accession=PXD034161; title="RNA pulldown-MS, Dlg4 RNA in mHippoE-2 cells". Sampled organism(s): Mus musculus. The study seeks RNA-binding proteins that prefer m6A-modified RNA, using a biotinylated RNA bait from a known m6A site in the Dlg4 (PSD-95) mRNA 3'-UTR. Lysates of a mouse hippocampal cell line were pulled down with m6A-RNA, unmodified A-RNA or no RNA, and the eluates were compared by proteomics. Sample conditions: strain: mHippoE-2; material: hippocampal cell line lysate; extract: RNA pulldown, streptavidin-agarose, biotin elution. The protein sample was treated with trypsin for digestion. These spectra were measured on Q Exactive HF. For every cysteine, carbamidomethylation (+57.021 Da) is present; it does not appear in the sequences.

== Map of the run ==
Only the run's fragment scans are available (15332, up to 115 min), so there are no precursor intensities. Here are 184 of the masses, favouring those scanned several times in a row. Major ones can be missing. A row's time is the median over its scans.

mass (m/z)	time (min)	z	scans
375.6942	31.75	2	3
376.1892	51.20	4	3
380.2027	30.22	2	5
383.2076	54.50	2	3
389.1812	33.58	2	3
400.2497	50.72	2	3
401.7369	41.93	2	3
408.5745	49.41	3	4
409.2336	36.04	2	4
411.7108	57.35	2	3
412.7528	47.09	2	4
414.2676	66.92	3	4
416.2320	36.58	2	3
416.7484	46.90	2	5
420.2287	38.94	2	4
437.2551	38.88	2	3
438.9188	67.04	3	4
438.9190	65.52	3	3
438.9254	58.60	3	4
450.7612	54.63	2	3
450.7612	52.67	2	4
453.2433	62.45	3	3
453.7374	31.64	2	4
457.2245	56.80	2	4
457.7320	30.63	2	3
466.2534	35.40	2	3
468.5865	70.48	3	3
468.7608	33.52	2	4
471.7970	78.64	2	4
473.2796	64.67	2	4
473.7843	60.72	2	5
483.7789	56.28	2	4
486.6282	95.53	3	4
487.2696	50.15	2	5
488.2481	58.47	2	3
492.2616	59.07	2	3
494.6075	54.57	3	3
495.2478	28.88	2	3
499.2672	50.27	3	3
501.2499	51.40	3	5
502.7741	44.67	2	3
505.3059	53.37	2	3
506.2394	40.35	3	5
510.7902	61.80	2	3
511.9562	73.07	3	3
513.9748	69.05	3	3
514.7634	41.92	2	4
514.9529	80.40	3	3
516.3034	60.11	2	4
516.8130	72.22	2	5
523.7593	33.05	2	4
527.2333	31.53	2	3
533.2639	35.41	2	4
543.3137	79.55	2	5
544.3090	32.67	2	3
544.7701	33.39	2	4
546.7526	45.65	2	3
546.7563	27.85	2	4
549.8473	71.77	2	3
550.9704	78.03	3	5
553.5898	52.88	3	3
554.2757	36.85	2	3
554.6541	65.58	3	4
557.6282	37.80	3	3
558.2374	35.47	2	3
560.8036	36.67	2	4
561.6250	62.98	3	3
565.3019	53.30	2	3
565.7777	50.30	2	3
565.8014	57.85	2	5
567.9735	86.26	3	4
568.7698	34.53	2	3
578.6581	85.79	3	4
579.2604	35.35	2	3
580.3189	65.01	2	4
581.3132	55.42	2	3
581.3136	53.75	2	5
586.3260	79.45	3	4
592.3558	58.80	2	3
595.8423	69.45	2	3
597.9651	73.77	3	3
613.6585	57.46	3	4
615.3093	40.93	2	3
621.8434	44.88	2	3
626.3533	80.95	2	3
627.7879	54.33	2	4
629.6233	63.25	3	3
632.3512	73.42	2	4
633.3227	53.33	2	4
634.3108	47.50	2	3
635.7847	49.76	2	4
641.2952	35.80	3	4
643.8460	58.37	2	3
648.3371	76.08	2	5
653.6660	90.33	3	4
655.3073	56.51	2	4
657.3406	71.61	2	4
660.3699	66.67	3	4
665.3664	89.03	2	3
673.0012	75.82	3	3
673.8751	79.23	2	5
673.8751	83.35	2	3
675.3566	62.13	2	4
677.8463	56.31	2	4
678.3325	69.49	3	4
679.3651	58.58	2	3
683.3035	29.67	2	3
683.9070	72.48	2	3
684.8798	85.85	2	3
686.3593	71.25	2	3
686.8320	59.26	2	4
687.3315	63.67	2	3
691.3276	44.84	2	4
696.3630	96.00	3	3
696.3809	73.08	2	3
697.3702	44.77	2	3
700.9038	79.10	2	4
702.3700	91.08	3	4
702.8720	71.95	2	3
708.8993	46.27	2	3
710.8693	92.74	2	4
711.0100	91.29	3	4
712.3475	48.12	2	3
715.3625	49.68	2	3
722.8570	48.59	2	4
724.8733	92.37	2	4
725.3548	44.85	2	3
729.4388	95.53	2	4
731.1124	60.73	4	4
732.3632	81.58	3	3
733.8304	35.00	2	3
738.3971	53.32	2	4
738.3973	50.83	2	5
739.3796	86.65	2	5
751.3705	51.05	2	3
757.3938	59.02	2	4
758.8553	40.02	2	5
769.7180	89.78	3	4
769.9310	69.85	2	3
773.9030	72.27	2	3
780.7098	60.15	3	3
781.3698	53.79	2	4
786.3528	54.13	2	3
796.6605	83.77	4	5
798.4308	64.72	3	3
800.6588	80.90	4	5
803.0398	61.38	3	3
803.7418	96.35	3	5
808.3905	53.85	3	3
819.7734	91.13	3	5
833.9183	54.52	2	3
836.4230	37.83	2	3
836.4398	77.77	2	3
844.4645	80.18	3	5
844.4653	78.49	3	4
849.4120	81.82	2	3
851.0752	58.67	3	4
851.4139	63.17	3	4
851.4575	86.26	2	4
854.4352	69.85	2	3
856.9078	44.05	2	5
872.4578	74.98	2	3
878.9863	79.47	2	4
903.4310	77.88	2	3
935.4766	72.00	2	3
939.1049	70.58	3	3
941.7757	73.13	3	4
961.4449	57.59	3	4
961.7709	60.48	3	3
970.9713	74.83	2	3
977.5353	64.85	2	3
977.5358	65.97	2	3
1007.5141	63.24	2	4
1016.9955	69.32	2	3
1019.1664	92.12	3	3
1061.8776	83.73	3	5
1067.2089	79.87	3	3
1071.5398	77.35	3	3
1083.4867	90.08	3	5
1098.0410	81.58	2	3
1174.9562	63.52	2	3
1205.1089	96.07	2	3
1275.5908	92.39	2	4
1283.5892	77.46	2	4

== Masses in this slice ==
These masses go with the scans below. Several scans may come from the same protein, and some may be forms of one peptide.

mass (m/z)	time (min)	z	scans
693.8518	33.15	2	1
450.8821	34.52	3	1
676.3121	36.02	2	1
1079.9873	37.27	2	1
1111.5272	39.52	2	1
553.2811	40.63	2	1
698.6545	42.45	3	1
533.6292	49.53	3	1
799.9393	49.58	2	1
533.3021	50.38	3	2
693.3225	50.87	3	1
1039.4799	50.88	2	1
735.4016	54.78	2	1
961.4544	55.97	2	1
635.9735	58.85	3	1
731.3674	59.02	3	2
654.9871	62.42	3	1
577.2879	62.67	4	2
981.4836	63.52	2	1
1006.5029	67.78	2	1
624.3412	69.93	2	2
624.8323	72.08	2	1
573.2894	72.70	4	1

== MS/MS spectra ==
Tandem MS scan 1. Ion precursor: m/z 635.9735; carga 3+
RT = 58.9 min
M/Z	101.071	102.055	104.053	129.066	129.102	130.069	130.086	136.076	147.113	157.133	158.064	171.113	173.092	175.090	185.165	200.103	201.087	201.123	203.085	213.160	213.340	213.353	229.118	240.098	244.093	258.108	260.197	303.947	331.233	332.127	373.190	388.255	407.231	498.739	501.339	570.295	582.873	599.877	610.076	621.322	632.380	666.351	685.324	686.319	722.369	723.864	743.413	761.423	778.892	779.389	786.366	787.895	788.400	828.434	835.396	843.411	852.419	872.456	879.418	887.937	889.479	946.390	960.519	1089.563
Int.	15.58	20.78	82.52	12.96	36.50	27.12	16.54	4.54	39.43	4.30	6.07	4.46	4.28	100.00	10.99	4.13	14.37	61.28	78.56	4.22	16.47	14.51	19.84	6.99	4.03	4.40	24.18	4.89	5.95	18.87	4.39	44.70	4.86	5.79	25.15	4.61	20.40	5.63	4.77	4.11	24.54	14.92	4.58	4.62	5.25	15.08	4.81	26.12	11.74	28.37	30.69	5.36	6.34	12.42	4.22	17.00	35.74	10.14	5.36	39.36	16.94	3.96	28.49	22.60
Sequences that fit:
* MAEQDNKEAQEMIGALK - high, 99%
From: Cytospin-A (Specc1l, Q2KN98)
Interpreted peaks:
- 101.07: Imm-Q
- 102.06: Imm-E
- 104.05: Imm-M
- 129.07: internal-GA
- 129.10: y1-H2O+
- 130.09: y1-NH3+
- 147.11: y1+
- 171.11: internal-IG
- 173.09: internal-AE-CO
- 175.09: a2+
- 200.10: internal-AQ
- 201.09: internal-AE
- 203.09: b2+
- 240.10: internal-EQ-H2O
- 244.09: internal-QD
- 258.11: internal-EQ
- 260.20: y2+
- 331.23: y3+
- 332.13: b3+
- 373.19: internal-MIGA
- 388.26: y4+
- 501.34: y5+
- 632.38: y6+
- 666.35: y12++
- 723.86: y13++
- 743.41: y7-H2O+
- 761.42: y7+
- 778.89: y14-H2O++
- 779.39: y14-NH3++
- 787.90: y14++
- 788.40: y14++ 13C
- 843.41: y15-H2O++
- 852.42: y15++
- 872.46: y8-NH3+
- 879.42: y16-NH3++
- 887.94: y16++
- 889.48: y8+
- 946.39: b8+
- 960.52: y9+
- 1089.56: y10+

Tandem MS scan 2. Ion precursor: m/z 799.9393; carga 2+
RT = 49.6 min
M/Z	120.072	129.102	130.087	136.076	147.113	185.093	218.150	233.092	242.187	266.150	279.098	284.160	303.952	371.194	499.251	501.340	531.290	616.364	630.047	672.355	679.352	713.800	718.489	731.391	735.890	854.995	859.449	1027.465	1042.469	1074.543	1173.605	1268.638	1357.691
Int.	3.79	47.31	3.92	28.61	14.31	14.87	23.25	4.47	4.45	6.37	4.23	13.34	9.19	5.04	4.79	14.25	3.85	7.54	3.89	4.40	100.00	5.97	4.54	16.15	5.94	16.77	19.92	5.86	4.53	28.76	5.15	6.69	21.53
Sequences that fit:
* KLPSVSQGAN(deam)DVALAK - high, 98%
From: Cytospin-A (Specc1l, Q2KN98)
Interpreted peaks:
- 129.10: y1-H2O+
- 130.09: y1-NH3+
- 147.11: y1+
- 185.09: internal-PS
- 218.15: y2+
- 242.19: b2+
- 266.15: internal-PSV-H2O
- 284.16: internal-PSV
- 371.19: internal-PSVS
- 499.25: internal-PSVSQ
- 501.34: y5+
- 616.36: y6+
- 679.35: y14++
- 731.39: y7+
- 735.89: y15++
- 859.45: y9+
- 1074.54: y11+
- 1173.61: y12+
- 1268.64: b13+
- 1357.69: y14+

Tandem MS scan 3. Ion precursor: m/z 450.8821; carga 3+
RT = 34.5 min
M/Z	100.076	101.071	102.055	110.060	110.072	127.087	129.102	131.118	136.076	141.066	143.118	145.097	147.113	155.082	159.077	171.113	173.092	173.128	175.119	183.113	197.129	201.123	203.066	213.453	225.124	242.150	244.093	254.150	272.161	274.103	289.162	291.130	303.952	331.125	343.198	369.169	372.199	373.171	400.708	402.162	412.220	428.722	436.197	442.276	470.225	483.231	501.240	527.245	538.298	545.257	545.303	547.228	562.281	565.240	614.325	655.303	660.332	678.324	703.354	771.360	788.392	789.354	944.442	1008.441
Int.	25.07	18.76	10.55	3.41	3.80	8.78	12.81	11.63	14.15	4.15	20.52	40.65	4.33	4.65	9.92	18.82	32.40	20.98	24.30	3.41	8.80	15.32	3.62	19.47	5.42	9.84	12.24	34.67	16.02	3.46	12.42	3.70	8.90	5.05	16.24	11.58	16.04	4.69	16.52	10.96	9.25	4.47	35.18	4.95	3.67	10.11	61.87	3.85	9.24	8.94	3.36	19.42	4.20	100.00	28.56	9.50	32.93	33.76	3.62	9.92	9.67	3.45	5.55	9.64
Sequences that fit:
* ATVASDQIEM(ox)NR - high, 99%
From: Cytospin-A (Specc1l, Q2KN98)
Interpreted peaks:
- 101.07: Imm-Q
- 102.06: Imm-E
- 141.07: internal-AS-H2O
- 143.12: internal-VA-CO
- 145.10: a2+
- 155.08: b2-H2O+
- 159.08: internal-AS
- 171.11: internal-VA
- 173.09: b2+
- 173.13: internal-TV-CO
- 175.12: y1+
- 183.11: internal-TV-H2O
- 201.12: internal-TV
- 203.07: internal-SD
- 242.15: internal-QI
- 244.09: internal-DQ
- 254.15: b3-H2O+
- 272.16: b3+
- 274.10: internal-ASD
- 289.16: y2+
- 331.13: internal-SDQ
- 343.20: b4+
- 372.20: y3-CH4SO+
- 373.17: internal-VASD
- 402.16: internal-ASDQ
- 412.22: b5-H2O+
- 436.20: y3+
- 501.24: y4-CH4SO+
- 527.25: b6-H2O+
- 545.26: b6+
- 547.23: y4-H2O+
- 565.24: y4+
- 614.33: y5-CH4SO+
- 655.30: b7-H2O+
- 678.32: y5+
- 789.35: y6-NH3+
- 944.44: y8-CH4SO+
- 1008.44: y8+

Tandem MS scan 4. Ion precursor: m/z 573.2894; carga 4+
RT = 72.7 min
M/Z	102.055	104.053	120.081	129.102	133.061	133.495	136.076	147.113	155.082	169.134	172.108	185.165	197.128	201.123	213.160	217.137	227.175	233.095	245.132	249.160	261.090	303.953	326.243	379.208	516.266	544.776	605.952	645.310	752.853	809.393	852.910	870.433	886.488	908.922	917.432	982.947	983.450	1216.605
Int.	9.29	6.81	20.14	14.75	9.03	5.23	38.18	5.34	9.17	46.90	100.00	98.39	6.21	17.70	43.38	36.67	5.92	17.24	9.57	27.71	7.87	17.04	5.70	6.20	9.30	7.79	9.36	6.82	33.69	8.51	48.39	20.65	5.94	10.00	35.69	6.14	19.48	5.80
Sequences that fit:
* VILMESLCQQSDKLEHFGR - high, 99%
From: Cytospin-A (Specc1l, Q2KN98)
Interpreted peaks:
- 102.06: Imm-E
- 104.05: Imm-M
- 120.08: Imm-F
- 185.17: a2+
- 201.12: internal-SL
- 213.16: b2+
- 217.14: internal-LM-CO
- 227.18: internal-IL
- 233.10: internal-ME-CO
- 245.13: internal-LM
- 261.09: internal-ME
- 326.24: b3+
- 379.21: y3+
- 516.27: y4+
- 544.78: y9++
- 645.31: y5+
- 752.85: y12++
- 809.39: y13++
- 852.91: y14++
- 886.49: y7+
- 908.92: y15-NH3++
- 917.43: y15++
- 982.95: y16++
- 1216.61: y10+

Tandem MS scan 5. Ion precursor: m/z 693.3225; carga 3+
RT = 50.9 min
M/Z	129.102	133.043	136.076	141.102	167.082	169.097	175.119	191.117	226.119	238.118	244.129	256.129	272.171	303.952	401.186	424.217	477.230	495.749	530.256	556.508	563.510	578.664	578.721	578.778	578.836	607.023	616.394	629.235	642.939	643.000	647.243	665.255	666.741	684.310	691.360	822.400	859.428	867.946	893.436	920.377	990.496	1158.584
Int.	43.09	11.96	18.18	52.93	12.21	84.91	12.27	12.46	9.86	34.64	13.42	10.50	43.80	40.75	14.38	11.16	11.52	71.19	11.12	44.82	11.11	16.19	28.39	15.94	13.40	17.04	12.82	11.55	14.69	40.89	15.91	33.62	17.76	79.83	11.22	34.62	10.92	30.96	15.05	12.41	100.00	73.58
Sequences that fit:
* STCSSAAPSAPAPAMTISENK - fairly high, 90%
From: Cytospin-A (Specc1l, Q2KN98)
Interpreted peaks:
- 129.10: y1-H2O+
- 133.04: Imm-C(cam)
- 238.12: internal-APS-H2O
- 244.13: y2-NH3+
- 256.13: internal-APS
- 401.19: internal-PAMT
- 424.22: internal-PSAPA
- 477.23: y4+
- 495.75: y9++
- 647.24: b7-H2O+
- 665.26: b7+
- 691.36: y6+
- 822.40: y7+
- 893.44: y8+
- 920.38: b10+
- 990.50: y9+
- 1158.58: y11+

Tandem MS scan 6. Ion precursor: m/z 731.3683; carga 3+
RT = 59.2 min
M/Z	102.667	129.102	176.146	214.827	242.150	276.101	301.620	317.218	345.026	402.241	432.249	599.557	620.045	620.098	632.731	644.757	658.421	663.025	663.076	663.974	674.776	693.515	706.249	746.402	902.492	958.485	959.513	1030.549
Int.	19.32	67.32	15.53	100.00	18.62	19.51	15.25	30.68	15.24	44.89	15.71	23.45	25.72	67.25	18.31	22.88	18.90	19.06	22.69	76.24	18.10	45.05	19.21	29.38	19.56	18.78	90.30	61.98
Sequences that fit:
* TKSNDDLLAGM(ox)AGGVNVTN(deam)GIK - fairly high, 85%
From: Cytospin-A (Specc1l, Q2KN98)
Interpreted peaks:
- 129.10: y1-H2O+
- 242.15: internal-LAG
- 276.10: internal-AGM(ox)
- 317.22: y3+
- 746.40: y7+
- 902.49: y9+
- 958.49: b9+
- 959.51: y10+
- 1030.55: y11+

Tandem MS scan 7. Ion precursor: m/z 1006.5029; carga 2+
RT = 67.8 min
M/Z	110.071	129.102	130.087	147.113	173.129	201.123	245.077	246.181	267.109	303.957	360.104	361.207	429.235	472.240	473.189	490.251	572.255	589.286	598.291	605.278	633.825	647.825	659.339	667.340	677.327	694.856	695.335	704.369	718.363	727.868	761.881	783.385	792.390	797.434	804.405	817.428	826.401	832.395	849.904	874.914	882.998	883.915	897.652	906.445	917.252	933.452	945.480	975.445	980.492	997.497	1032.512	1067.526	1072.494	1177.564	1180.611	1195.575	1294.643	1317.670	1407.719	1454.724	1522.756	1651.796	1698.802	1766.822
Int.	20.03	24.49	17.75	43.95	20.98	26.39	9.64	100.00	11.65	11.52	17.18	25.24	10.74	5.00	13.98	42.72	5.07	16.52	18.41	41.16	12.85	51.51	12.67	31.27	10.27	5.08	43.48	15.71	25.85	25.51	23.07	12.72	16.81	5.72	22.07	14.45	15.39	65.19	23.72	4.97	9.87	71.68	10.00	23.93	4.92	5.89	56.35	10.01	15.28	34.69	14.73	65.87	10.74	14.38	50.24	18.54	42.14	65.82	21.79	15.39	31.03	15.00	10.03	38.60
Sequences that fit:
* SLLDEHHISYVIDEDVK - high, 99%
From: Cytospin-A (Specc1l, Q2KN98)
Interpreted peaks:
- 110.07: Imm-H
- 129.10: y1-H2O+
- 130.09: y1-NH3+
- 147.11: y1+
- 173.13: a2+
- 201.12: b2+
- 245.08: internal-DE
- 246.18: y2+
- 267.11: internal-EH
- 360.10: internal-DED
- 361.21: y3+
- 429.24: b4+
- 472.24: y4-H2O+
- 473.19: internal-IDED
- 490.25: y4+
- 589.29: b10-H2O++
- 598.29: b10++
- 605.28: y5+
- 647.83: b11++
- 659.34: y11++
- 667.34: a6+
- 677.33: b6-H2O+
- 695.34: b6+
- 704.37: b12++
- 718.36: y6+
- 727.87: y12++
- 761.88: b13++
- 783.39: y13-H2O++
- 792.39: y13++
- 804.41: a7+
- 817.43: y7+
- 826.40: b14++
- 832.40: b7+
- 849.90: y14++
- 874.91: b15-H2O++
- 883.92: b15++
- 906.45: y15++
- 933.45: b16++
- 945.48: b8+
- 980.49: y8+
- 997.50: p-H2O++
- 1032.51: b9+
- 1067.53: y9+
- 1177.56: b10-H2O+
- 1180.61: y10+
- 1195.58: b10+
- 1294.64: b11+
- 1317.67: y11+
- 1407.72: b12+
- 1454.72: y12+
- 1522.76: b13+
- 1651.80: b14+
- 1698.80: y14+
- 1766.82: b15+

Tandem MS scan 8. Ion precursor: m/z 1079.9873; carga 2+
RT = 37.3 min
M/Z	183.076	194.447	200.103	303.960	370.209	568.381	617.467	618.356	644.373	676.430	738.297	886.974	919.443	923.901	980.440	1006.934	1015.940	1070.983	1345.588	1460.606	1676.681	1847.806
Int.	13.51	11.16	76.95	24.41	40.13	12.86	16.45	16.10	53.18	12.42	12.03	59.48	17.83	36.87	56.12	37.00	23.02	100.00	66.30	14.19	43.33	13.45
Sequences that fit:
* AQLGISEDHCEGEDRSEVK - high, 99%
From: Cytospin-A (Specc1l, Q2KN98)
Interpreted peaks:
- 183.08: b2-NH3+
- 200.10: b2+
- 370.21: b4+
- 618.36: y5+
- 919.44: y8+
- 923.90: y16++
- 980.44: y17++
- 1006.93: b18++
- 1070.98: p-H2O++
- 1345.59: y11+
- 1460.61: y12+
- 1676.68: y14+

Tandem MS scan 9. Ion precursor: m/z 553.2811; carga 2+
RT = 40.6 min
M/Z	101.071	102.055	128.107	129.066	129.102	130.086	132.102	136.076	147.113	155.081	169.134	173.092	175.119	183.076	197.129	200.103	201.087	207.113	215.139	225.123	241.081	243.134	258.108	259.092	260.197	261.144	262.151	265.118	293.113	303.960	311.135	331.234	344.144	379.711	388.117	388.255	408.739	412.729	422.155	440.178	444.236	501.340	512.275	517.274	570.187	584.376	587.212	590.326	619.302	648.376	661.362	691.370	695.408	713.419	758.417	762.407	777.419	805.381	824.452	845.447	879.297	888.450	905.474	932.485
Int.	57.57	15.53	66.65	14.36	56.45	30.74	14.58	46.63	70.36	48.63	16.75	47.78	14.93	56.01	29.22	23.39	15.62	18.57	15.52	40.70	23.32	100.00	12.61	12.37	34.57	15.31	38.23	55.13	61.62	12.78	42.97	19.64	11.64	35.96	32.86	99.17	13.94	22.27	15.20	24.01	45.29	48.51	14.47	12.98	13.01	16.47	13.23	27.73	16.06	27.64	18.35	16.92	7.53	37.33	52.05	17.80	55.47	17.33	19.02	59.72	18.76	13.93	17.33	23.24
Compared with scan 1, this peptide measures about 800.35 Da lighter. The peaks in common include that scan's y1+, y2+, y3+, y4+ and y5+.
Sequences that fit:
* EAQEM(ox)IGALK - high, 99%
From: Cytospin-A (Specc1l, Q2KN98)
Interpreted peaks:
- 101.07: Imm-Q
- 102.06: a1+
- 129.10: y1-H2O+
- 130.09: y1-NH3+
- 147.11: y1+
- 173.09: a2+
- 183.08: b2-H2O+
- 201.09: b2+
- 260.20: y2+
- 311.14: b3-H2O+
- 331.23: y3+
- 388.26: y4+
- 440.18: b4-H2O+
- 444.24: y8-H2O++
- 501.34: y5+
- 584.38: y6-CH4SO+
- 587.21: b5-H2O+
- 648.38: y6+
- 713.42: y7-CH4SO+
- 777.42: y7+
- 888.45: y8-NH3+
- 905.47: y8+

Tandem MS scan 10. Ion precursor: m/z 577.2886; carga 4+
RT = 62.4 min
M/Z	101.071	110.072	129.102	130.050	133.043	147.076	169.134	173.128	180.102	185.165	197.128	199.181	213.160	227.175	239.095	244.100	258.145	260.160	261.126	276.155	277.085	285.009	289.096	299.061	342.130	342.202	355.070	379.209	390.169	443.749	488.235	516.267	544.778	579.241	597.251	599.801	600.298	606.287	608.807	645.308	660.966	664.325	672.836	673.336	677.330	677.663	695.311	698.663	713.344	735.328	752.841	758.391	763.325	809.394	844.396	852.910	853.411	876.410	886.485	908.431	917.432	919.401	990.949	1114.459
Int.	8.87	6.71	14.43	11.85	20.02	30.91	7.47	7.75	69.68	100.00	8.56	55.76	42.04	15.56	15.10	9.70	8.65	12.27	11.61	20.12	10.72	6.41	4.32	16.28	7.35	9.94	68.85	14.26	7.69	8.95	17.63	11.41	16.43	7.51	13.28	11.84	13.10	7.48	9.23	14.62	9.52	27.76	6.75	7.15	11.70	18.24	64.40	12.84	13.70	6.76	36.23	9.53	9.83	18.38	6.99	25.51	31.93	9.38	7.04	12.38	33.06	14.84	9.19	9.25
Compared with scan 4, the neutral mass is about 16.00 Da heavier. Recurring here: scan 4's y3+, y4+, y5+, y7+, y9++, y13++, y14++ and y15++. Shifted by that mass, divided by the ion's charge: scan 4's y16++ to 990.95.
Sequences that fit:
* VILM(ox)ESLCQQSDKLEHFGR - high, 99%
From: Cytospin-A (Specc1l, Q2KN98)
Interpreted peaks:
- 101.07: Imm-Q
- 110.07: Imm-H
- 133.04: Imm-C(cam)
- 185.17: a2+
- 213.16: b2+
- 379.21: y3+
- 390.17: internal-LM(ox)E
- 443.75: y7++
- 516.27: y4+
- 544.78: y9++
- 599.80: y10-H2O++
- 600.30: y10-NH3++
- 608.81: y10++
- 645.31: y5+
- 660.97: y16+++
- 664.33: y11-NH3++
- 672.84: y11++
- 673.34: y11++ 13C
- 698.66: y17+++
- 758.39: y6+
- 809.39: y13++
- 844.40: y14-NH3++
- 852.91: y14++
- 853.41: y14++ 13C
- 886.49: y7+
- 908.43: y15-H2O++
- 917.43: y15++
- 990.95: y16++

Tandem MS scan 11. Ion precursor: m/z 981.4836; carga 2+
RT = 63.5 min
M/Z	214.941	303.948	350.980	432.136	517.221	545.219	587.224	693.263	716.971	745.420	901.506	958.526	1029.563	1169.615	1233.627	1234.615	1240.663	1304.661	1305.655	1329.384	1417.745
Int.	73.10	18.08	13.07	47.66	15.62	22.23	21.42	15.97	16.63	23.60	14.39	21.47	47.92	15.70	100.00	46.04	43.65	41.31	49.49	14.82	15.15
Sequences that fit:
* SNDDLLAGM(ox)AGGVNVTNGIK - fairly high, 90%
From: Cytospin-A (Specc1l, Q2KN98)
Interpreted peaks:
- 432.14: b4+
- 517.22: a5+
- 545.22: b5+
- 745.42: y7+
- 901.51: y9+
- 958.53: y10+
- 1029.56: y11+
- 1233.63: y13+
- 1240.66: y14-CH4SO+
- 1304.66: y14+
- 1305.66: y14+ 13C
- 1417.75: y15+

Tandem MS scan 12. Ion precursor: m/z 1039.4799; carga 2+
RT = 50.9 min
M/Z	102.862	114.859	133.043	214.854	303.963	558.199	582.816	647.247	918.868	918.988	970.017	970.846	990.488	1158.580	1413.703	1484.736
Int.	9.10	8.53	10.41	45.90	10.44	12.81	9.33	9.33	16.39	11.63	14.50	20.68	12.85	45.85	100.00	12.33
Sequences that fit:
* STCSSAAPSAPAPAMTISENK - low, 60%
From: Cytospin-A (Specc1l, Q2KN98), if the peptide is right
Interpreted peaks:
- 133.04: Imm-C(cam)
- 647.25: b7-H2O+
- 990.49: y9+
- 1158.58: y11+
- 1413.70: y14+
- 1484.74: y15+

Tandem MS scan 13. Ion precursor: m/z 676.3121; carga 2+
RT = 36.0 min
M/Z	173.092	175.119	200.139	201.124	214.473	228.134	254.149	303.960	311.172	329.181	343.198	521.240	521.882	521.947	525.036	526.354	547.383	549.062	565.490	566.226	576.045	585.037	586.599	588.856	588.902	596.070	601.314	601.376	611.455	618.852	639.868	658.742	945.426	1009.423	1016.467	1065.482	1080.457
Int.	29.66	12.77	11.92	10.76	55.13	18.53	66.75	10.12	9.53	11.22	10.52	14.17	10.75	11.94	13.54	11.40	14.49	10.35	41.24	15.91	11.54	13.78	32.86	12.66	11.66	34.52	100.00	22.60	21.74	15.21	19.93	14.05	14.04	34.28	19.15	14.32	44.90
Relative to scan 3, this peptide measures about 0.99 Da heavier. Recurring here: that scan's b2+, b4+ and y1+. Shifted by that mass: scan 3's y4+ to 566.23, y8+ to 1009.42.
Sequences that fit:
* ATVASDQIEM(ox)N(deam)R - medium, 80%
From: Cytospin-A (Specc1l, Q2KN98), if the peptide is right
Interpreted peaks:
- 173.09: b2+
- 175.12: y1+
- 254.15: b3-H2O+
- 343.20: b4+
- 566.23: y4+
- 945.43: y8-CH4SO+
- 1009.42: y8+
- 1016.47: y9-CH4SO+
- 1080.46: y9+

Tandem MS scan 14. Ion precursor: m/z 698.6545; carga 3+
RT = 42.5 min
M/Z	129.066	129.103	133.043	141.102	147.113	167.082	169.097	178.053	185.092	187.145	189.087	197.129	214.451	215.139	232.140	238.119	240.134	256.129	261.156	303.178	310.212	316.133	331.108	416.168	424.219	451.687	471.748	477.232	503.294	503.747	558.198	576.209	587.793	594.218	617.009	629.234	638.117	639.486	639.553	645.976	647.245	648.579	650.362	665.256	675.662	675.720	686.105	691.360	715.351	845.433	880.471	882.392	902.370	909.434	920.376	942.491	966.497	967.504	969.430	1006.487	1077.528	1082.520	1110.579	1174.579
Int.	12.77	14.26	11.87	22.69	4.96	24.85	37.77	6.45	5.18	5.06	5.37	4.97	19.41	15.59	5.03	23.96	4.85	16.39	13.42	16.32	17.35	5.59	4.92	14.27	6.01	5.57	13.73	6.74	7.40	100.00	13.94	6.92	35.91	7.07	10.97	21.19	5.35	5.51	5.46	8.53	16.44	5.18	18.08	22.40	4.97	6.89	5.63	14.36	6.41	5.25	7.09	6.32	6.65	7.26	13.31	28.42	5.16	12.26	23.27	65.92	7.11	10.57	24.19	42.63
Relative to scan 5, the neutral mass is about 16.00 Da heavier. The peaks in common include scan 5's b7+, b10+, y4+ and y6+. Shifted by that mass, divided by the ion's charge: that scan's y8+ to 909.43, y9+ to 1006.49, y9++ to 503.75, y11+ to 1174.58.
Sequences that fit:
* STCSSAAPSAPAPAM(ox)TISENK - high, 99%
From: Cytospin-A (Specc1l, Q2KN98)
Interpreted peaks:
- 129.10: y1-H2O+
- 133.04: Imm-C(cam)
- 141.10: internal-AP-CO
- 147.11: y1+
- 167.08: internal-PS-H2O
- 169.10: internal-AP
- 185.09: internal-PS
- 187.15: internal-TI-CO
- 189.09: b2+
- 197.13: internal-TI-H2O
- 215.14: internal-TI
- 238.12: internal-APS-H2O
- 240.13: internal-AAP
- 256.13: internal-APS
- 261.16: y2+
- 316.13: internal-PAM(ox)
- 331.11: b3-H2O+
- 424.22: internal-PSAPA
- 471.75: y9-CH4SO++
- 477.23: y4+
- 503.75: y9++
- 576.21: b6-H2O+
- 587.79: y11++
- 594.22: b6+
- 647.25: b7-H2O+
- 665.26: b7+
- 691.36: y6+
- 715.35: y14++
- 845.43: y8-CH4SO+
- 902.37: b10-H2O+
- 909.43: y8+
- 920.38: b10+
- 942.49: y9-CH4SO+
- 1006.49: y9+
- 1077.53: y10+
- 1110.58: y11-CH4SO+
- 1174.58: y11+
Likely co-fragmented peptide: GAANDSTQFTVAGR, 2+, precursor 697.84. Ions: b2+ 129.07, y2+ 232.14, y3+ 303.18, y5+ 503.29, y6+ 650.36, y9+ 966.50

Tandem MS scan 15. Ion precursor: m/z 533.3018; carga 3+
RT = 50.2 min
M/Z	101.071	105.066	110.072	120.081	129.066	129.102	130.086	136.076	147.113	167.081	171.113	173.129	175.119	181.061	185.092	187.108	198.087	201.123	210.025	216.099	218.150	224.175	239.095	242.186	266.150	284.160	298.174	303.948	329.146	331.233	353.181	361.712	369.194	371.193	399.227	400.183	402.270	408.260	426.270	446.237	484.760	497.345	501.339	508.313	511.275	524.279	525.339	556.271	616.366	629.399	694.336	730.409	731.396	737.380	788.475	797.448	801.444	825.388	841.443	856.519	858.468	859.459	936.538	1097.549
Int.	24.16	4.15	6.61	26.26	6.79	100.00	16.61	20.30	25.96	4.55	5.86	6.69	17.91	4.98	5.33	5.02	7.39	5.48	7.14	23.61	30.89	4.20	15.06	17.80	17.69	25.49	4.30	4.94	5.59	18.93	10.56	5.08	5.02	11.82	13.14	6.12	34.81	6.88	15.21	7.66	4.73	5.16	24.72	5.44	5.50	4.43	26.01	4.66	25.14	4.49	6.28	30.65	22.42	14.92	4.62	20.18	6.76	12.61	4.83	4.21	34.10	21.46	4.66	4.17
Compared with scan 2, the neutral mass is about 0.98 Da lighter. Recurring here: that scan's b2+, y1+, y2+, y5+ and y6+. Moved by the same mass: that scan's y7+ to 730.41, y9+ to 858.47.
Sequences that fit:
* KLPSVSQGANDVALAK - high, 99%
From: Cytospin-A (Specc1l, Q2KN98)
Interpreted peaks:
- 101.07: Imm-Q
- 129.07: internal-GA
- 129.10: y1-H2O+
- 130.09: y1-NH3+
- 147.11: y1+
- 167.08: internal-PS-H2O
- 171.11: internal-VA
- 185.09: internal-PS
- 187.11: internal-SV
- 198.09: internal-SQ-H2O
- 201.12: y2-NH3+
- 216.10: internal-SQ
- 218.15: y2+
- 224.18: b2-H2O+
- 242.19: b2+
- 266.15: internal-PSV-H2O
- 284.16: internal-PSV
- 298.17: b6-NH3++
- 329.15: internal-NDV
- 331.23: y3+
- 361.71: b7-H2O++
- 371.19: internal-PSVS
- 399.23: b8++
- 400.18: internal-ANDV
- 402.27: y4+
- 408.26: b4-H2O+
- 426.27: b4+
- 484.76: y10-H2O++
- 497.35: a5+
- 501.34: y5+
- 508.31: b5-NH3+
- 525.34: b5+
- 556.27: internal-PSVSQG
- 616.37: y6+
- 730.41: y7+
- 797.45: b8+
- 801.44: y8+
- 841.44: y9-NH3+
- 858.47: y9+
- 1097.55: b11+

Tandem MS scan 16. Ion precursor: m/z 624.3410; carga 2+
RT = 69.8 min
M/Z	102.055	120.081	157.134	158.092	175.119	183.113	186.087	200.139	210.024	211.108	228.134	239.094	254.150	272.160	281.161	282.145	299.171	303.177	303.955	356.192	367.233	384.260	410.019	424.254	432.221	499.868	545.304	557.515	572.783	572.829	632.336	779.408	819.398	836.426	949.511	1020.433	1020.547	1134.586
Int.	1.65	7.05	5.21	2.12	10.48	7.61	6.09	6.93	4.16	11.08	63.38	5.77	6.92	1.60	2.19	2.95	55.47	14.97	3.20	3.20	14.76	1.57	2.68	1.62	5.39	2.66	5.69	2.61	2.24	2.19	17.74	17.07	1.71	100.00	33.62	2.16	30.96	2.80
Sequences that fit:
* LNALGFSLEQR - high, 99%
From: Cytospin-A (Specc1l, Q2KN98)
Interpreted peaks:
- 102.06: Imm-E
- 120.08: Imm-F
- 158.09: y1-NH3+
- 175.12: y1+
- 186.09: internal-NA
- 200.14: a2+
- 211.11: b2-NH3+
- 228.13: b2+
- 281.16: b3-H2O+
- 282.15: b3-NH3+
- 299.17: b3+
- 303.18: y2+
- 356.19: internal-NALG
- 432.22: y3+
- 545.30: y4+
- 632.34: y5+
- 779.41: y6+
- 819.40: y7-NH3+
- 836.43: y7+
- 949.51: y8+
- 1020.55: y9+
- 1134.59: y10+

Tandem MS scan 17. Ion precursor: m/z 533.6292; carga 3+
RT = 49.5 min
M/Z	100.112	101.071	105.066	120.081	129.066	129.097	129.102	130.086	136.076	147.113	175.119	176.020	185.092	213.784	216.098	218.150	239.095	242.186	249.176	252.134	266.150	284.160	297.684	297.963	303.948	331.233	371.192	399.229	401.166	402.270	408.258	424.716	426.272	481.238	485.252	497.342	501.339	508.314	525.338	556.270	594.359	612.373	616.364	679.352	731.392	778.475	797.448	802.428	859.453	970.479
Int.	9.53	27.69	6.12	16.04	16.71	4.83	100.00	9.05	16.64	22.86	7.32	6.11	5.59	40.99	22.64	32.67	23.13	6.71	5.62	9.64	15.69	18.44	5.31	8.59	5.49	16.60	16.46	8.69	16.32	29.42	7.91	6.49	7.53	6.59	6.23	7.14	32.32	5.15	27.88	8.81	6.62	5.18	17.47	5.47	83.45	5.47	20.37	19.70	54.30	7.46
Same neutral mass as scan 2, in a different charge state and at about the same time. The peaks in common include that scan's b2+, y1+, y2+, y5+, y6+, y7+, y9+ and y14++.
Sequences that fit:
* KLPSVSQGAN(deam)DVALAK - high, 99%
From: Cytospin-A (Specc1l, Q2KN98)
Interpreted peaks:
- 101.07: Imm-Q
- 129.07: internal-GA
- 129.10: y1-H2O+
- 130.09: y1-NH3+
- 147.11: y1+
- 185.09: internal-PS
- 216.10: internal-SQ
- 218.15: y2+
- 242.19: b2+
- 266.15: internal-PSV-H2O
- 284.16: internal-PSV
- 297.68: b6-H2O++
- 331.23: y3+
- 371.19: internal-PSVS
- 399.23: b8++
- 401.17: internal-AN(deam)DV
- 402.27: y4+
- 408.26: b4-H2O+
- 426.27: b4+
- 485.25: y10-H2O++
- 497.34: a5+
- 501.34: y5+
- 508.31: b5-NH3+
- 525.34: b5+
- 556.27: internal-PSVSQG
- 594.36: b6-H2O+
- 612.37: b6+
- 616.36: y6+
- 679.35: y14++
- 731.39: y7+
- 797.45: b8+
- 802.43: y8+
- 859.45: y9+
- 970.48: y10-NH3+

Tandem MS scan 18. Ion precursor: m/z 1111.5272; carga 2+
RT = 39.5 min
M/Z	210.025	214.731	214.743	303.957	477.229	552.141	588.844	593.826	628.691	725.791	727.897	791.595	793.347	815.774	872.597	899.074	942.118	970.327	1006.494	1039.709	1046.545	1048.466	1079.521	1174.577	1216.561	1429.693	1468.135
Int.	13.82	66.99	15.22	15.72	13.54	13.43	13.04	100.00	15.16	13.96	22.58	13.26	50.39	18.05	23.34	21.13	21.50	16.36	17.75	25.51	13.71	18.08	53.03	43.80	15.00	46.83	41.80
Against scan 14, the neutral mass is about 128.10 Da heavier. Shared peaks include scan 14's y4+, y9+ and y11+. Shifted by that mass: that scan's b7+ to 793.35 (b8+ here), b10+ to 1048.47 (b11+ here).
Sequences that fit:
* KSTCSSAAPSAPAPAM(ox)TISENK - low, 60%
From: Cytospin-A (Specc1l, Q2KN98), if the peptide is right
Interpreted peaks:
- 477.23: y4+
- 793.35: b8+
- 1006.49: y9+
- 1048.47: b11+
- 1079.52: p-CH4SO++
- 1174.58: y11+
- 1216.56: b13+
- 1429.69: y14+

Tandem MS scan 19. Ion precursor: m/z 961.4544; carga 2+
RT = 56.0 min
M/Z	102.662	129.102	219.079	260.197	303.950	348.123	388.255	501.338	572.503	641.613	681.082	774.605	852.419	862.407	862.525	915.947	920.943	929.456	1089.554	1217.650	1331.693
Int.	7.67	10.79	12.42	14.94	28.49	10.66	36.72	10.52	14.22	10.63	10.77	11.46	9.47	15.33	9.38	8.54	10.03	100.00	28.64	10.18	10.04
Compared with scan 1, the neutral mass is about 16.00 Da heavier. Recurring here: that scan's y2+, y4+, y5+, y10+ and y15++. Moved by the same mass: scan 1's b2+ to 219.08, b3+ to 348.12.
Sequences that fit:
* M(ox)AEQDNKEAQEMIGALK - high, 99%
From: Cytospin-A (Specc1l, Q2KN98)
Interpreted peaks:
- 129.10: y1-H2O+
- 219.08: b2+
- 260.20: y2+
- 348.12: b3+
- 388.26: y4+
- 501.34: y5+
- 852.42: y15++
- 929.46: p-CH4SO++
- 1089.55: y10+
- 1217.65: y11+
- 1331.69: y12+

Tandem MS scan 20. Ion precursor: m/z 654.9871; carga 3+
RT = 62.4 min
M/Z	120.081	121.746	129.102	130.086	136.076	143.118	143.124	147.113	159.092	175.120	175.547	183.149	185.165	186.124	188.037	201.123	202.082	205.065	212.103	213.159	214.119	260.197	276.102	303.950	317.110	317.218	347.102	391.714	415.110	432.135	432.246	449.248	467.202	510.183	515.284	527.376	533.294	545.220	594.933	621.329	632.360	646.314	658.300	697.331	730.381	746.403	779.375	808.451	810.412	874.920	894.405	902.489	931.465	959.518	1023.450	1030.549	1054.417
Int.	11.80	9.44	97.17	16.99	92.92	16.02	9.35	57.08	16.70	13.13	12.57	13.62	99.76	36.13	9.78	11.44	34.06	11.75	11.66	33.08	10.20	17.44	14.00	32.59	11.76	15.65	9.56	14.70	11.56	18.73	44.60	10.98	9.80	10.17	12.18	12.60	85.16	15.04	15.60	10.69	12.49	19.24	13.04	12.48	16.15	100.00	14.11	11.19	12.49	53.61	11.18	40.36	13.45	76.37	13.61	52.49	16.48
Compared with scan 11, this peptide measures about 0.99 Da heavier. The peaks in common include that scan's b4+ and b5+. Shifted by that mass: scan 11's y7+ to 746.40, y9+ to 902.49, y10+ to 959.52, y11+ to 1030.55.
Sequences that fit:
* SNDDLLAGM(ox)AGGVNVTN(deam)GIK - high, 99%
From: Cytospin-A (Specc1l, Q2KN98)
Interpreted peaks:
- 129.10: y1-H2O+
- 130.09: y1-NH3+
- 147.11: y1+
- 186.12: internal-VN-CO
- 201.12: internal-VT
- 202.08: b2+
- 205.07: internal-GM(ox)
- 214.12: internal-VN
- 260.20: y2+
- 276.10: internal-AGM(ox)
- 317.11: b3+
- 317.22: y3+
- 415.11: b4-NH3+
- 432.14: b4+
- 432.25: y4+
- 515.28: y5-H2O+
- 533.29: y5+
- 545.22: b5+
- 632.36: y6+
- 658.30: b6+
- 746.40: y7+
- 902.49: y9+
- 959.52: y10+
- 1030.55: y11+

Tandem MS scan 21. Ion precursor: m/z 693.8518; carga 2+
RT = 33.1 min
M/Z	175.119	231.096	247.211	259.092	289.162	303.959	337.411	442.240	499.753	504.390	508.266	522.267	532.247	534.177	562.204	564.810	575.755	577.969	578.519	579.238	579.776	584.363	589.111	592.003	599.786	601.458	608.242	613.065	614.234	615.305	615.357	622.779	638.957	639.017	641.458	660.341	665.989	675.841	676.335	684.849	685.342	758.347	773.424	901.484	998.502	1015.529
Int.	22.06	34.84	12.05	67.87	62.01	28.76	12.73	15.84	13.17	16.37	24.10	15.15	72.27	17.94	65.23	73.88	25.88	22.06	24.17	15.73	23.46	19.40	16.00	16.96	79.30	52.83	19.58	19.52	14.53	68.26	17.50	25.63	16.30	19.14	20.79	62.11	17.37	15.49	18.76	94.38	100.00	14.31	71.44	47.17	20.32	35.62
Sequences that fit:
* EELNQLKNENR - high, 99%
From: Cytospin-A (Specc1l, Q2KN98)
Interpreted peaks:
- 175.12: y1+
- 231.10: a2+
- 259.09: b2+
- 289.16: y2+
- 442.24: y7-H2O++
- 499.75: y8-NH3++
- 508.27: y8++
- 532.25: y4+
- 564.81: y9++
- 660.34: y5+
- 684.85: p-H2O++
- 685.34: p-NH3++
- 773.42: y6+
- 901.48: y7+
- 998.50: y8-NH3+
- 1015.53: y8+

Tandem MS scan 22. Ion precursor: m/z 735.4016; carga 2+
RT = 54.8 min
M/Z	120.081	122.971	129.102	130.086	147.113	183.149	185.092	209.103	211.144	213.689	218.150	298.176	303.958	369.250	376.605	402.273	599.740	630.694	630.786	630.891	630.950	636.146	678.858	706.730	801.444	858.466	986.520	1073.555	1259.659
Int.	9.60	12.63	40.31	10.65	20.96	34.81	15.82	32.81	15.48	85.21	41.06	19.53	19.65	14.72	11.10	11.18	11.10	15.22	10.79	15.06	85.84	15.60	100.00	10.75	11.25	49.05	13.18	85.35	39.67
Relative to scan 15, this peptide measures about 128.09 Da lighter. Recurring here: that scan's y1+, y2+, y4+, y8+ and y9+. Shifted by that mass: that scan's b4+ to 298.18 (b3+ here).
Sequences that fit:
* LPSVSQGANDVALAK - high, 99%
From: Cytospin-A (Specc1l, Q2KN98)
Interpreted peaks:
- 129.10: y1-H2O+
- 130.09: y1-NH3+
- 147.11: y1+
- 183.15: a2+
- 185.09: internal-PS
- 211.14: b2+
- 218.15: y2+
- 298.18: b3+
- 402.27: y4+
- 678.86: y14++
- 801.44: y8+
- 858.47: y9+
- 986.52: y10+
- 1073.56: y11+
- 1259.66: y13+

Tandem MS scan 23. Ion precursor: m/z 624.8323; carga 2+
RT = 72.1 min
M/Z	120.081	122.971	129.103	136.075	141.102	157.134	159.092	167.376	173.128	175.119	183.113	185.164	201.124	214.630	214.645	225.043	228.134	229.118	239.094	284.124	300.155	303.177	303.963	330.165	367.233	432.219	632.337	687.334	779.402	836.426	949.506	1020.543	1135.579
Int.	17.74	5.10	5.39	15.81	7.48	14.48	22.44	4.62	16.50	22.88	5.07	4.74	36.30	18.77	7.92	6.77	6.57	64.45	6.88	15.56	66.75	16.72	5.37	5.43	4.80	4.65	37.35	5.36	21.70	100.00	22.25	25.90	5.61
Against scan 16, the neutral mass is about 0.98 Da heavier. Shared peaks include that scan's y1+, y2+, y3+, y5+, y6+, y7+, y8+ and y9+. Shifted by that mass: that scan's b2+ to 229.12, b3+ to 300.16, y10+ to 1135.58.
Sequences that fit:
* LN(deam)ALGFSLEQR - high, 99%
From: Cytospin-A (Specc1l, Q2KN98)
Interpreted peaks:
- 120.08: Imm-F
- 175.12: y1+
- 201.12: a2+
- 229.12: b2+
- 300.16: b3+
- 303.18: y2+
- 330.17: internal-SLE
- 432.22: y3+
- 632.34: y5+
- 687.33: b7-NH3+
- 779.40: y6+
- 836.43: y7+
- 949.51: y8+
- 1020.54: y9+
- 1135.58: y10+

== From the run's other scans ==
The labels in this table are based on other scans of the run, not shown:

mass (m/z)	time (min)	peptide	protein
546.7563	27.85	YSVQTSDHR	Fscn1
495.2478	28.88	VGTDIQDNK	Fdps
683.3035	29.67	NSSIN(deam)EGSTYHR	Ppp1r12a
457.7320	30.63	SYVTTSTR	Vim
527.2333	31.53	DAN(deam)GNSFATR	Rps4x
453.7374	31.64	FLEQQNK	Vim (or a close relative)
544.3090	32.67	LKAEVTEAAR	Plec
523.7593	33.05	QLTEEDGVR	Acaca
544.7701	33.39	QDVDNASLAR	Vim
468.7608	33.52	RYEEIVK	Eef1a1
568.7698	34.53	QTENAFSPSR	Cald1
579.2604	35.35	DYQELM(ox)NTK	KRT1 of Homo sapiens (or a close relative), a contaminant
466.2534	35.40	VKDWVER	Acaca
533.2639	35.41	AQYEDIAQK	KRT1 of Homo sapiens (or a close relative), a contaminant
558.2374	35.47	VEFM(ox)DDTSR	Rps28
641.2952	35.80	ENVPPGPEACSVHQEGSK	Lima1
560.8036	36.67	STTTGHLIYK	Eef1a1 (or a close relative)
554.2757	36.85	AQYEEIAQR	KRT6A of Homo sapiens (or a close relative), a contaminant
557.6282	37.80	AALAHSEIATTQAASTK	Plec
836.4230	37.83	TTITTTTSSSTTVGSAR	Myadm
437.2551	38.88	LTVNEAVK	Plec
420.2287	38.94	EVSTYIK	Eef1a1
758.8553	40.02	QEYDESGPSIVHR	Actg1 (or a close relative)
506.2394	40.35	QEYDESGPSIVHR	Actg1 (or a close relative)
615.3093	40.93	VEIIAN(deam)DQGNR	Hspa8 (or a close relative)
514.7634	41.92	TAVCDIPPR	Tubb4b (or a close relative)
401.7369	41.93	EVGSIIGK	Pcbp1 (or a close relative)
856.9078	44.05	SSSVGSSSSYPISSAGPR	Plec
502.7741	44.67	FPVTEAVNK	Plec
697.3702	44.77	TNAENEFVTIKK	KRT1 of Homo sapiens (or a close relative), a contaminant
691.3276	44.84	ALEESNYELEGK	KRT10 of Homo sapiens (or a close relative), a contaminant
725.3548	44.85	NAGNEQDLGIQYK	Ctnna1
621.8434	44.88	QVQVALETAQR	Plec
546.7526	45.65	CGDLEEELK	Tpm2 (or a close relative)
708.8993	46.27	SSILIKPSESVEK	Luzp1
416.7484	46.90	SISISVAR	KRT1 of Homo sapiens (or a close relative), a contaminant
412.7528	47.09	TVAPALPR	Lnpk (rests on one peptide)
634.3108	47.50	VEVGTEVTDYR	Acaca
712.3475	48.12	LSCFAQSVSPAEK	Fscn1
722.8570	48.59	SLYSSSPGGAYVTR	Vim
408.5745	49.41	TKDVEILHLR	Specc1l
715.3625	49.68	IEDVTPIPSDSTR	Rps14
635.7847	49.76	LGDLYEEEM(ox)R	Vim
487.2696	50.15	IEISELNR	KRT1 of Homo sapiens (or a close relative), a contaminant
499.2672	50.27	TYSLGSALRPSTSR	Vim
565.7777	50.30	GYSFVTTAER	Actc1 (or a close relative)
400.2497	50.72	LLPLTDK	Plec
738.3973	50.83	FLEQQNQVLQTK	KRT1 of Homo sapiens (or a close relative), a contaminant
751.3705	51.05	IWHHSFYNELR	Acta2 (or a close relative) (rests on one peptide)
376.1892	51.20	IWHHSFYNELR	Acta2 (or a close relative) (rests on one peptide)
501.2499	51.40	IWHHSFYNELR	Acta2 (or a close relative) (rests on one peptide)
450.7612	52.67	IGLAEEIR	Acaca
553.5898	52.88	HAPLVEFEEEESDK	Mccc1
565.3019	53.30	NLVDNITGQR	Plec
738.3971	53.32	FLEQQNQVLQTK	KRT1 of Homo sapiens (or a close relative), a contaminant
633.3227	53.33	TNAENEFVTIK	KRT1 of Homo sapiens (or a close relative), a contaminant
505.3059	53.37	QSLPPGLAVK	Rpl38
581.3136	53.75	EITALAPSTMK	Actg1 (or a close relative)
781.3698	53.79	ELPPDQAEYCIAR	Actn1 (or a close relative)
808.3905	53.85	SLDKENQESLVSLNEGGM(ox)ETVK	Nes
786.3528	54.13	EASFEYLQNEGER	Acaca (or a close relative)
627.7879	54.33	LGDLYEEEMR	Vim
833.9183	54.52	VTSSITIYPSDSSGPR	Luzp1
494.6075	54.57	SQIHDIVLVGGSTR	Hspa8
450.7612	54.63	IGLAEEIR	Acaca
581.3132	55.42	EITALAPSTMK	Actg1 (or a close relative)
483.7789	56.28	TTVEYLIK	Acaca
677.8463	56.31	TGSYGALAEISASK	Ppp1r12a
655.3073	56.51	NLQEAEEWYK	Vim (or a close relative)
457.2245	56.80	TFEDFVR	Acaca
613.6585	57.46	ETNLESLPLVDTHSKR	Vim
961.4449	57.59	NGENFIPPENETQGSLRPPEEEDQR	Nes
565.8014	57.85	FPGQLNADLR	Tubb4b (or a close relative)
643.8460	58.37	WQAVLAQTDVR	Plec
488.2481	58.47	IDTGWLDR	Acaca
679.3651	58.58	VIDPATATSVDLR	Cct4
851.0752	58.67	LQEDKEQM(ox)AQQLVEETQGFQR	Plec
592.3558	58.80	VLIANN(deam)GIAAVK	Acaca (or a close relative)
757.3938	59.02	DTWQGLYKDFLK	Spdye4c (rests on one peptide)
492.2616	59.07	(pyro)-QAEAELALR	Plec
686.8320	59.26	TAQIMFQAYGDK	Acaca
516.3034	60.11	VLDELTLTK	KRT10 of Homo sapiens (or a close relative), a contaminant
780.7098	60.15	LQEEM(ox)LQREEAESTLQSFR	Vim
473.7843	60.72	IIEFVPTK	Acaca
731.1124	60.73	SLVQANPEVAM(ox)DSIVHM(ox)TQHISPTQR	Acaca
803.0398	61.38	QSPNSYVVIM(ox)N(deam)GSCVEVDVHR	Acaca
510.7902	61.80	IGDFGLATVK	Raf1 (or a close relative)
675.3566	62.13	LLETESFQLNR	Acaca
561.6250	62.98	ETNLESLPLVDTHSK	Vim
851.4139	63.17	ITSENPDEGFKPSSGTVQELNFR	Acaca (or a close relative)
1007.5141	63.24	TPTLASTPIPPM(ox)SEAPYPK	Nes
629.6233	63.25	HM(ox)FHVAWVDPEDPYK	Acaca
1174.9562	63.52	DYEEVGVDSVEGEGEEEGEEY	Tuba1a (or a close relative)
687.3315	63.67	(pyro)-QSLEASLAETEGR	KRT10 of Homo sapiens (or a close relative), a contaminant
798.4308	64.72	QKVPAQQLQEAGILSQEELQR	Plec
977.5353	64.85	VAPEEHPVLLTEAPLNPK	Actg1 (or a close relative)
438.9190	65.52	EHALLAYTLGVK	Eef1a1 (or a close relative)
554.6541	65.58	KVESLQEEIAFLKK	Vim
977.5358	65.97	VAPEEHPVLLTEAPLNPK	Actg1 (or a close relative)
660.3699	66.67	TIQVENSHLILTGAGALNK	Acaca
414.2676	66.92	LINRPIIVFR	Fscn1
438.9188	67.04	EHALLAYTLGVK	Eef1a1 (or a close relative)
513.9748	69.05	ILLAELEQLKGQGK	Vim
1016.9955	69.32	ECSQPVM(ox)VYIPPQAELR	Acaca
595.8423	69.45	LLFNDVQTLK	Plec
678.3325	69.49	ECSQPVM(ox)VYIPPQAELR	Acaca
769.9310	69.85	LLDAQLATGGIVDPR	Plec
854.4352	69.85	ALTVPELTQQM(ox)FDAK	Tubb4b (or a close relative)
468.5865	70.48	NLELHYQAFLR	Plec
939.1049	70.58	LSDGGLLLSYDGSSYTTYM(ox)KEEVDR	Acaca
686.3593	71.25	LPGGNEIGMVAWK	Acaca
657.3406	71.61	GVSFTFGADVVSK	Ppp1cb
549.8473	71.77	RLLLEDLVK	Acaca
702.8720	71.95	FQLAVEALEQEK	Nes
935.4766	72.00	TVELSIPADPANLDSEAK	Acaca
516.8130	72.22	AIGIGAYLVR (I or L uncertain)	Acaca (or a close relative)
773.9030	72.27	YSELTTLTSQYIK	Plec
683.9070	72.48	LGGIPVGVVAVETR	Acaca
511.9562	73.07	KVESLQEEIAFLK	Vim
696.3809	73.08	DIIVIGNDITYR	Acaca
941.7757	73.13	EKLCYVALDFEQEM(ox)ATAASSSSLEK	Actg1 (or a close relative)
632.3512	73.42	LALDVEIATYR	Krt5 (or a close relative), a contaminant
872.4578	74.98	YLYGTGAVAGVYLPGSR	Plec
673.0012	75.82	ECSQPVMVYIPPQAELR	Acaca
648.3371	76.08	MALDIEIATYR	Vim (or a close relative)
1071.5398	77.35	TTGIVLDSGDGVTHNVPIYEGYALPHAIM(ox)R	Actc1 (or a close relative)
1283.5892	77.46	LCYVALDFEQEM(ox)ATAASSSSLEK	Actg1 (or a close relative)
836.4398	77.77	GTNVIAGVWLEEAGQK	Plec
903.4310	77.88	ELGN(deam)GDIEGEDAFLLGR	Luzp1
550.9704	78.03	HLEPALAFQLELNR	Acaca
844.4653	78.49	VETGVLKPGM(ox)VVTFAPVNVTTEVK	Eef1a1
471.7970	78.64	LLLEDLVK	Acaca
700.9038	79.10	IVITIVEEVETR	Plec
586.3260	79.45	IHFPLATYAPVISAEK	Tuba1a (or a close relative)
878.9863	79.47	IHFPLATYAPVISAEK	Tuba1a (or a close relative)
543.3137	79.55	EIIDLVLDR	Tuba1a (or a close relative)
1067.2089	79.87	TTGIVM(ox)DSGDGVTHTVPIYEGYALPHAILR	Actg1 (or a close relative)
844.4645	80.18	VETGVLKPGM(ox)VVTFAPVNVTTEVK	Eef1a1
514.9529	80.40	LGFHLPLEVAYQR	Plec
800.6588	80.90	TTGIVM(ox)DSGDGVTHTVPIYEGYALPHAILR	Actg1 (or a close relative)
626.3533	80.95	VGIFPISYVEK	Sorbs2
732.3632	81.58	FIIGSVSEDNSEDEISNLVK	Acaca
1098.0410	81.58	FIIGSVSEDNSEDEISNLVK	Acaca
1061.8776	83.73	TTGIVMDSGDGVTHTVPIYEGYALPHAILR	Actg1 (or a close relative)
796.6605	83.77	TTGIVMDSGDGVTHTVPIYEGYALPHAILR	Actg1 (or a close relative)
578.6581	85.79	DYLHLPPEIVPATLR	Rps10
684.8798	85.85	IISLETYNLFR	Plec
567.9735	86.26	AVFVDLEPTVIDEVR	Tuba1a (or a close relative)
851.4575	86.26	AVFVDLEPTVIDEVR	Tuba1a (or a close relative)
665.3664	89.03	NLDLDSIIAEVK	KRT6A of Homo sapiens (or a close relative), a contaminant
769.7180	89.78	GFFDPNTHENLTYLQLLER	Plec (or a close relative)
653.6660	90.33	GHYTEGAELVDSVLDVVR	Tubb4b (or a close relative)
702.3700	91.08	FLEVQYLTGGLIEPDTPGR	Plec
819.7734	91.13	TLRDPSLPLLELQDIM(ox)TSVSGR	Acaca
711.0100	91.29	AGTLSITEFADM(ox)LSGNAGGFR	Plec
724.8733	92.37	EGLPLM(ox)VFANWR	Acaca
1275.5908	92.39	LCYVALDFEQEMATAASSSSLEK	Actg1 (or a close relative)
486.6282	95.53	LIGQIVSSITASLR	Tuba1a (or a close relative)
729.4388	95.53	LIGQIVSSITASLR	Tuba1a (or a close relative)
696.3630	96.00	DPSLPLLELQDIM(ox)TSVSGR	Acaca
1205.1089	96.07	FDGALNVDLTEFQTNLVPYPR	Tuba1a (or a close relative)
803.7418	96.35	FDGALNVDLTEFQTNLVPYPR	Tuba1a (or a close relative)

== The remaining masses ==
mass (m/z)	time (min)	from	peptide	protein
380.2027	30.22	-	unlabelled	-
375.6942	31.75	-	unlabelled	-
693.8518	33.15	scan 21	EELNQLKNENR	Specc1l
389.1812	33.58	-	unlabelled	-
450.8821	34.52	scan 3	ATVASDQIEM(ox)NR	Specc1l
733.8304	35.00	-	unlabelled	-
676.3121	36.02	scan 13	ATVASDQIEM(ox)N(deam)R (uncertain)	Specc1l, if the peptide is right
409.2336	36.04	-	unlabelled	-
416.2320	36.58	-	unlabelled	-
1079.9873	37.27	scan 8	AQLGISEDHCEGEDRSEVK	Specc1l
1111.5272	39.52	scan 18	KSTCSSAAPSAPAPAM(ox)TISENK (uncertain)	Specc1l, if the peptide is right
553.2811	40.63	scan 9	EAQEM(ox)IGALK	Specc1l
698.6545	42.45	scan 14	STCSSAAPSAPAPAM(ox)TISENK	Specc1l
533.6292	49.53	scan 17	KLPSVSQGAN(deam)DVALAK	Specc1l
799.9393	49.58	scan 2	KLPSVSQGAN(deam)DVALAK	Specc1l
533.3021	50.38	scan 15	KLPSVSQGANDVALAK	Specc1l
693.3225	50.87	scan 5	STCSSAAPSAPAPAMTISENK	Specc1l
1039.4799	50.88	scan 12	STCSSAAPSAPAPAMTISENK (uncertain)	Specc1l, if the peptide is right
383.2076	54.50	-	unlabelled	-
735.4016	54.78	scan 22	LPSVSQGANDVALAK	Specc1l
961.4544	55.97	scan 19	M(ox)AEQDNKEAQEMIGALK	Specc1l
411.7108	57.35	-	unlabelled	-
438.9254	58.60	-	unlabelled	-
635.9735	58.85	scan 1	MAEQDNKEAQEMIGALK	Specc1l
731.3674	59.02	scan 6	TKSNDDLLAGM(ox)AGGVNVTN(deam)GIK	Specc1l
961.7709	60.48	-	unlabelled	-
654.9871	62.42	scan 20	SNDDLLAGM(ox)AGGVNVTN(deam)GIK	Specc1l
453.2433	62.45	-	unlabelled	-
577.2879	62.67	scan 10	VILM(ox)ESLCQQSDKLEHFGR	Specc1l
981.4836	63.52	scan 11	SNDDLLAGM(ox)AGGVNVTNGIK	Specc1l
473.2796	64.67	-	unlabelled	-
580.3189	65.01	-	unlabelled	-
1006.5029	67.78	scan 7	SLLDEHHISYVIDEDVK	Specc1l
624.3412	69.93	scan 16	LNALGFSLEQR	Specc1l
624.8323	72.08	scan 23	LN(deam)ALGFSLEQR	Specc1l
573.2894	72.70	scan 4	VILMESLCQQSDKLEHFGR	Specc1l
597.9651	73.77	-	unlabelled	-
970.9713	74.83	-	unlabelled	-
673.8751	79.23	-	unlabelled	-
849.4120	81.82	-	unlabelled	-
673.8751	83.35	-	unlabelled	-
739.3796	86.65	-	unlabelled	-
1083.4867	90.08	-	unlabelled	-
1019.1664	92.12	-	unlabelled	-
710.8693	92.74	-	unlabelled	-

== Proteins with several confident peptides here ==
- Scans 1, 2, 3, 4, 5, 6, 7, 8, 9, 10, 11, 14, 15, 16, 17, 19, 20, 21, 22 and 23: 13 peptides of Cytospin-A (Specc1l, Q2KN98). These scans cover residues 52-73, 77-97, 137-152, 211-229, 256-266, 272-282, 444-462, 469-485, 523-539 and 568-579 of its 1118 residues. Scans 12, 13 and 18 may belong here too.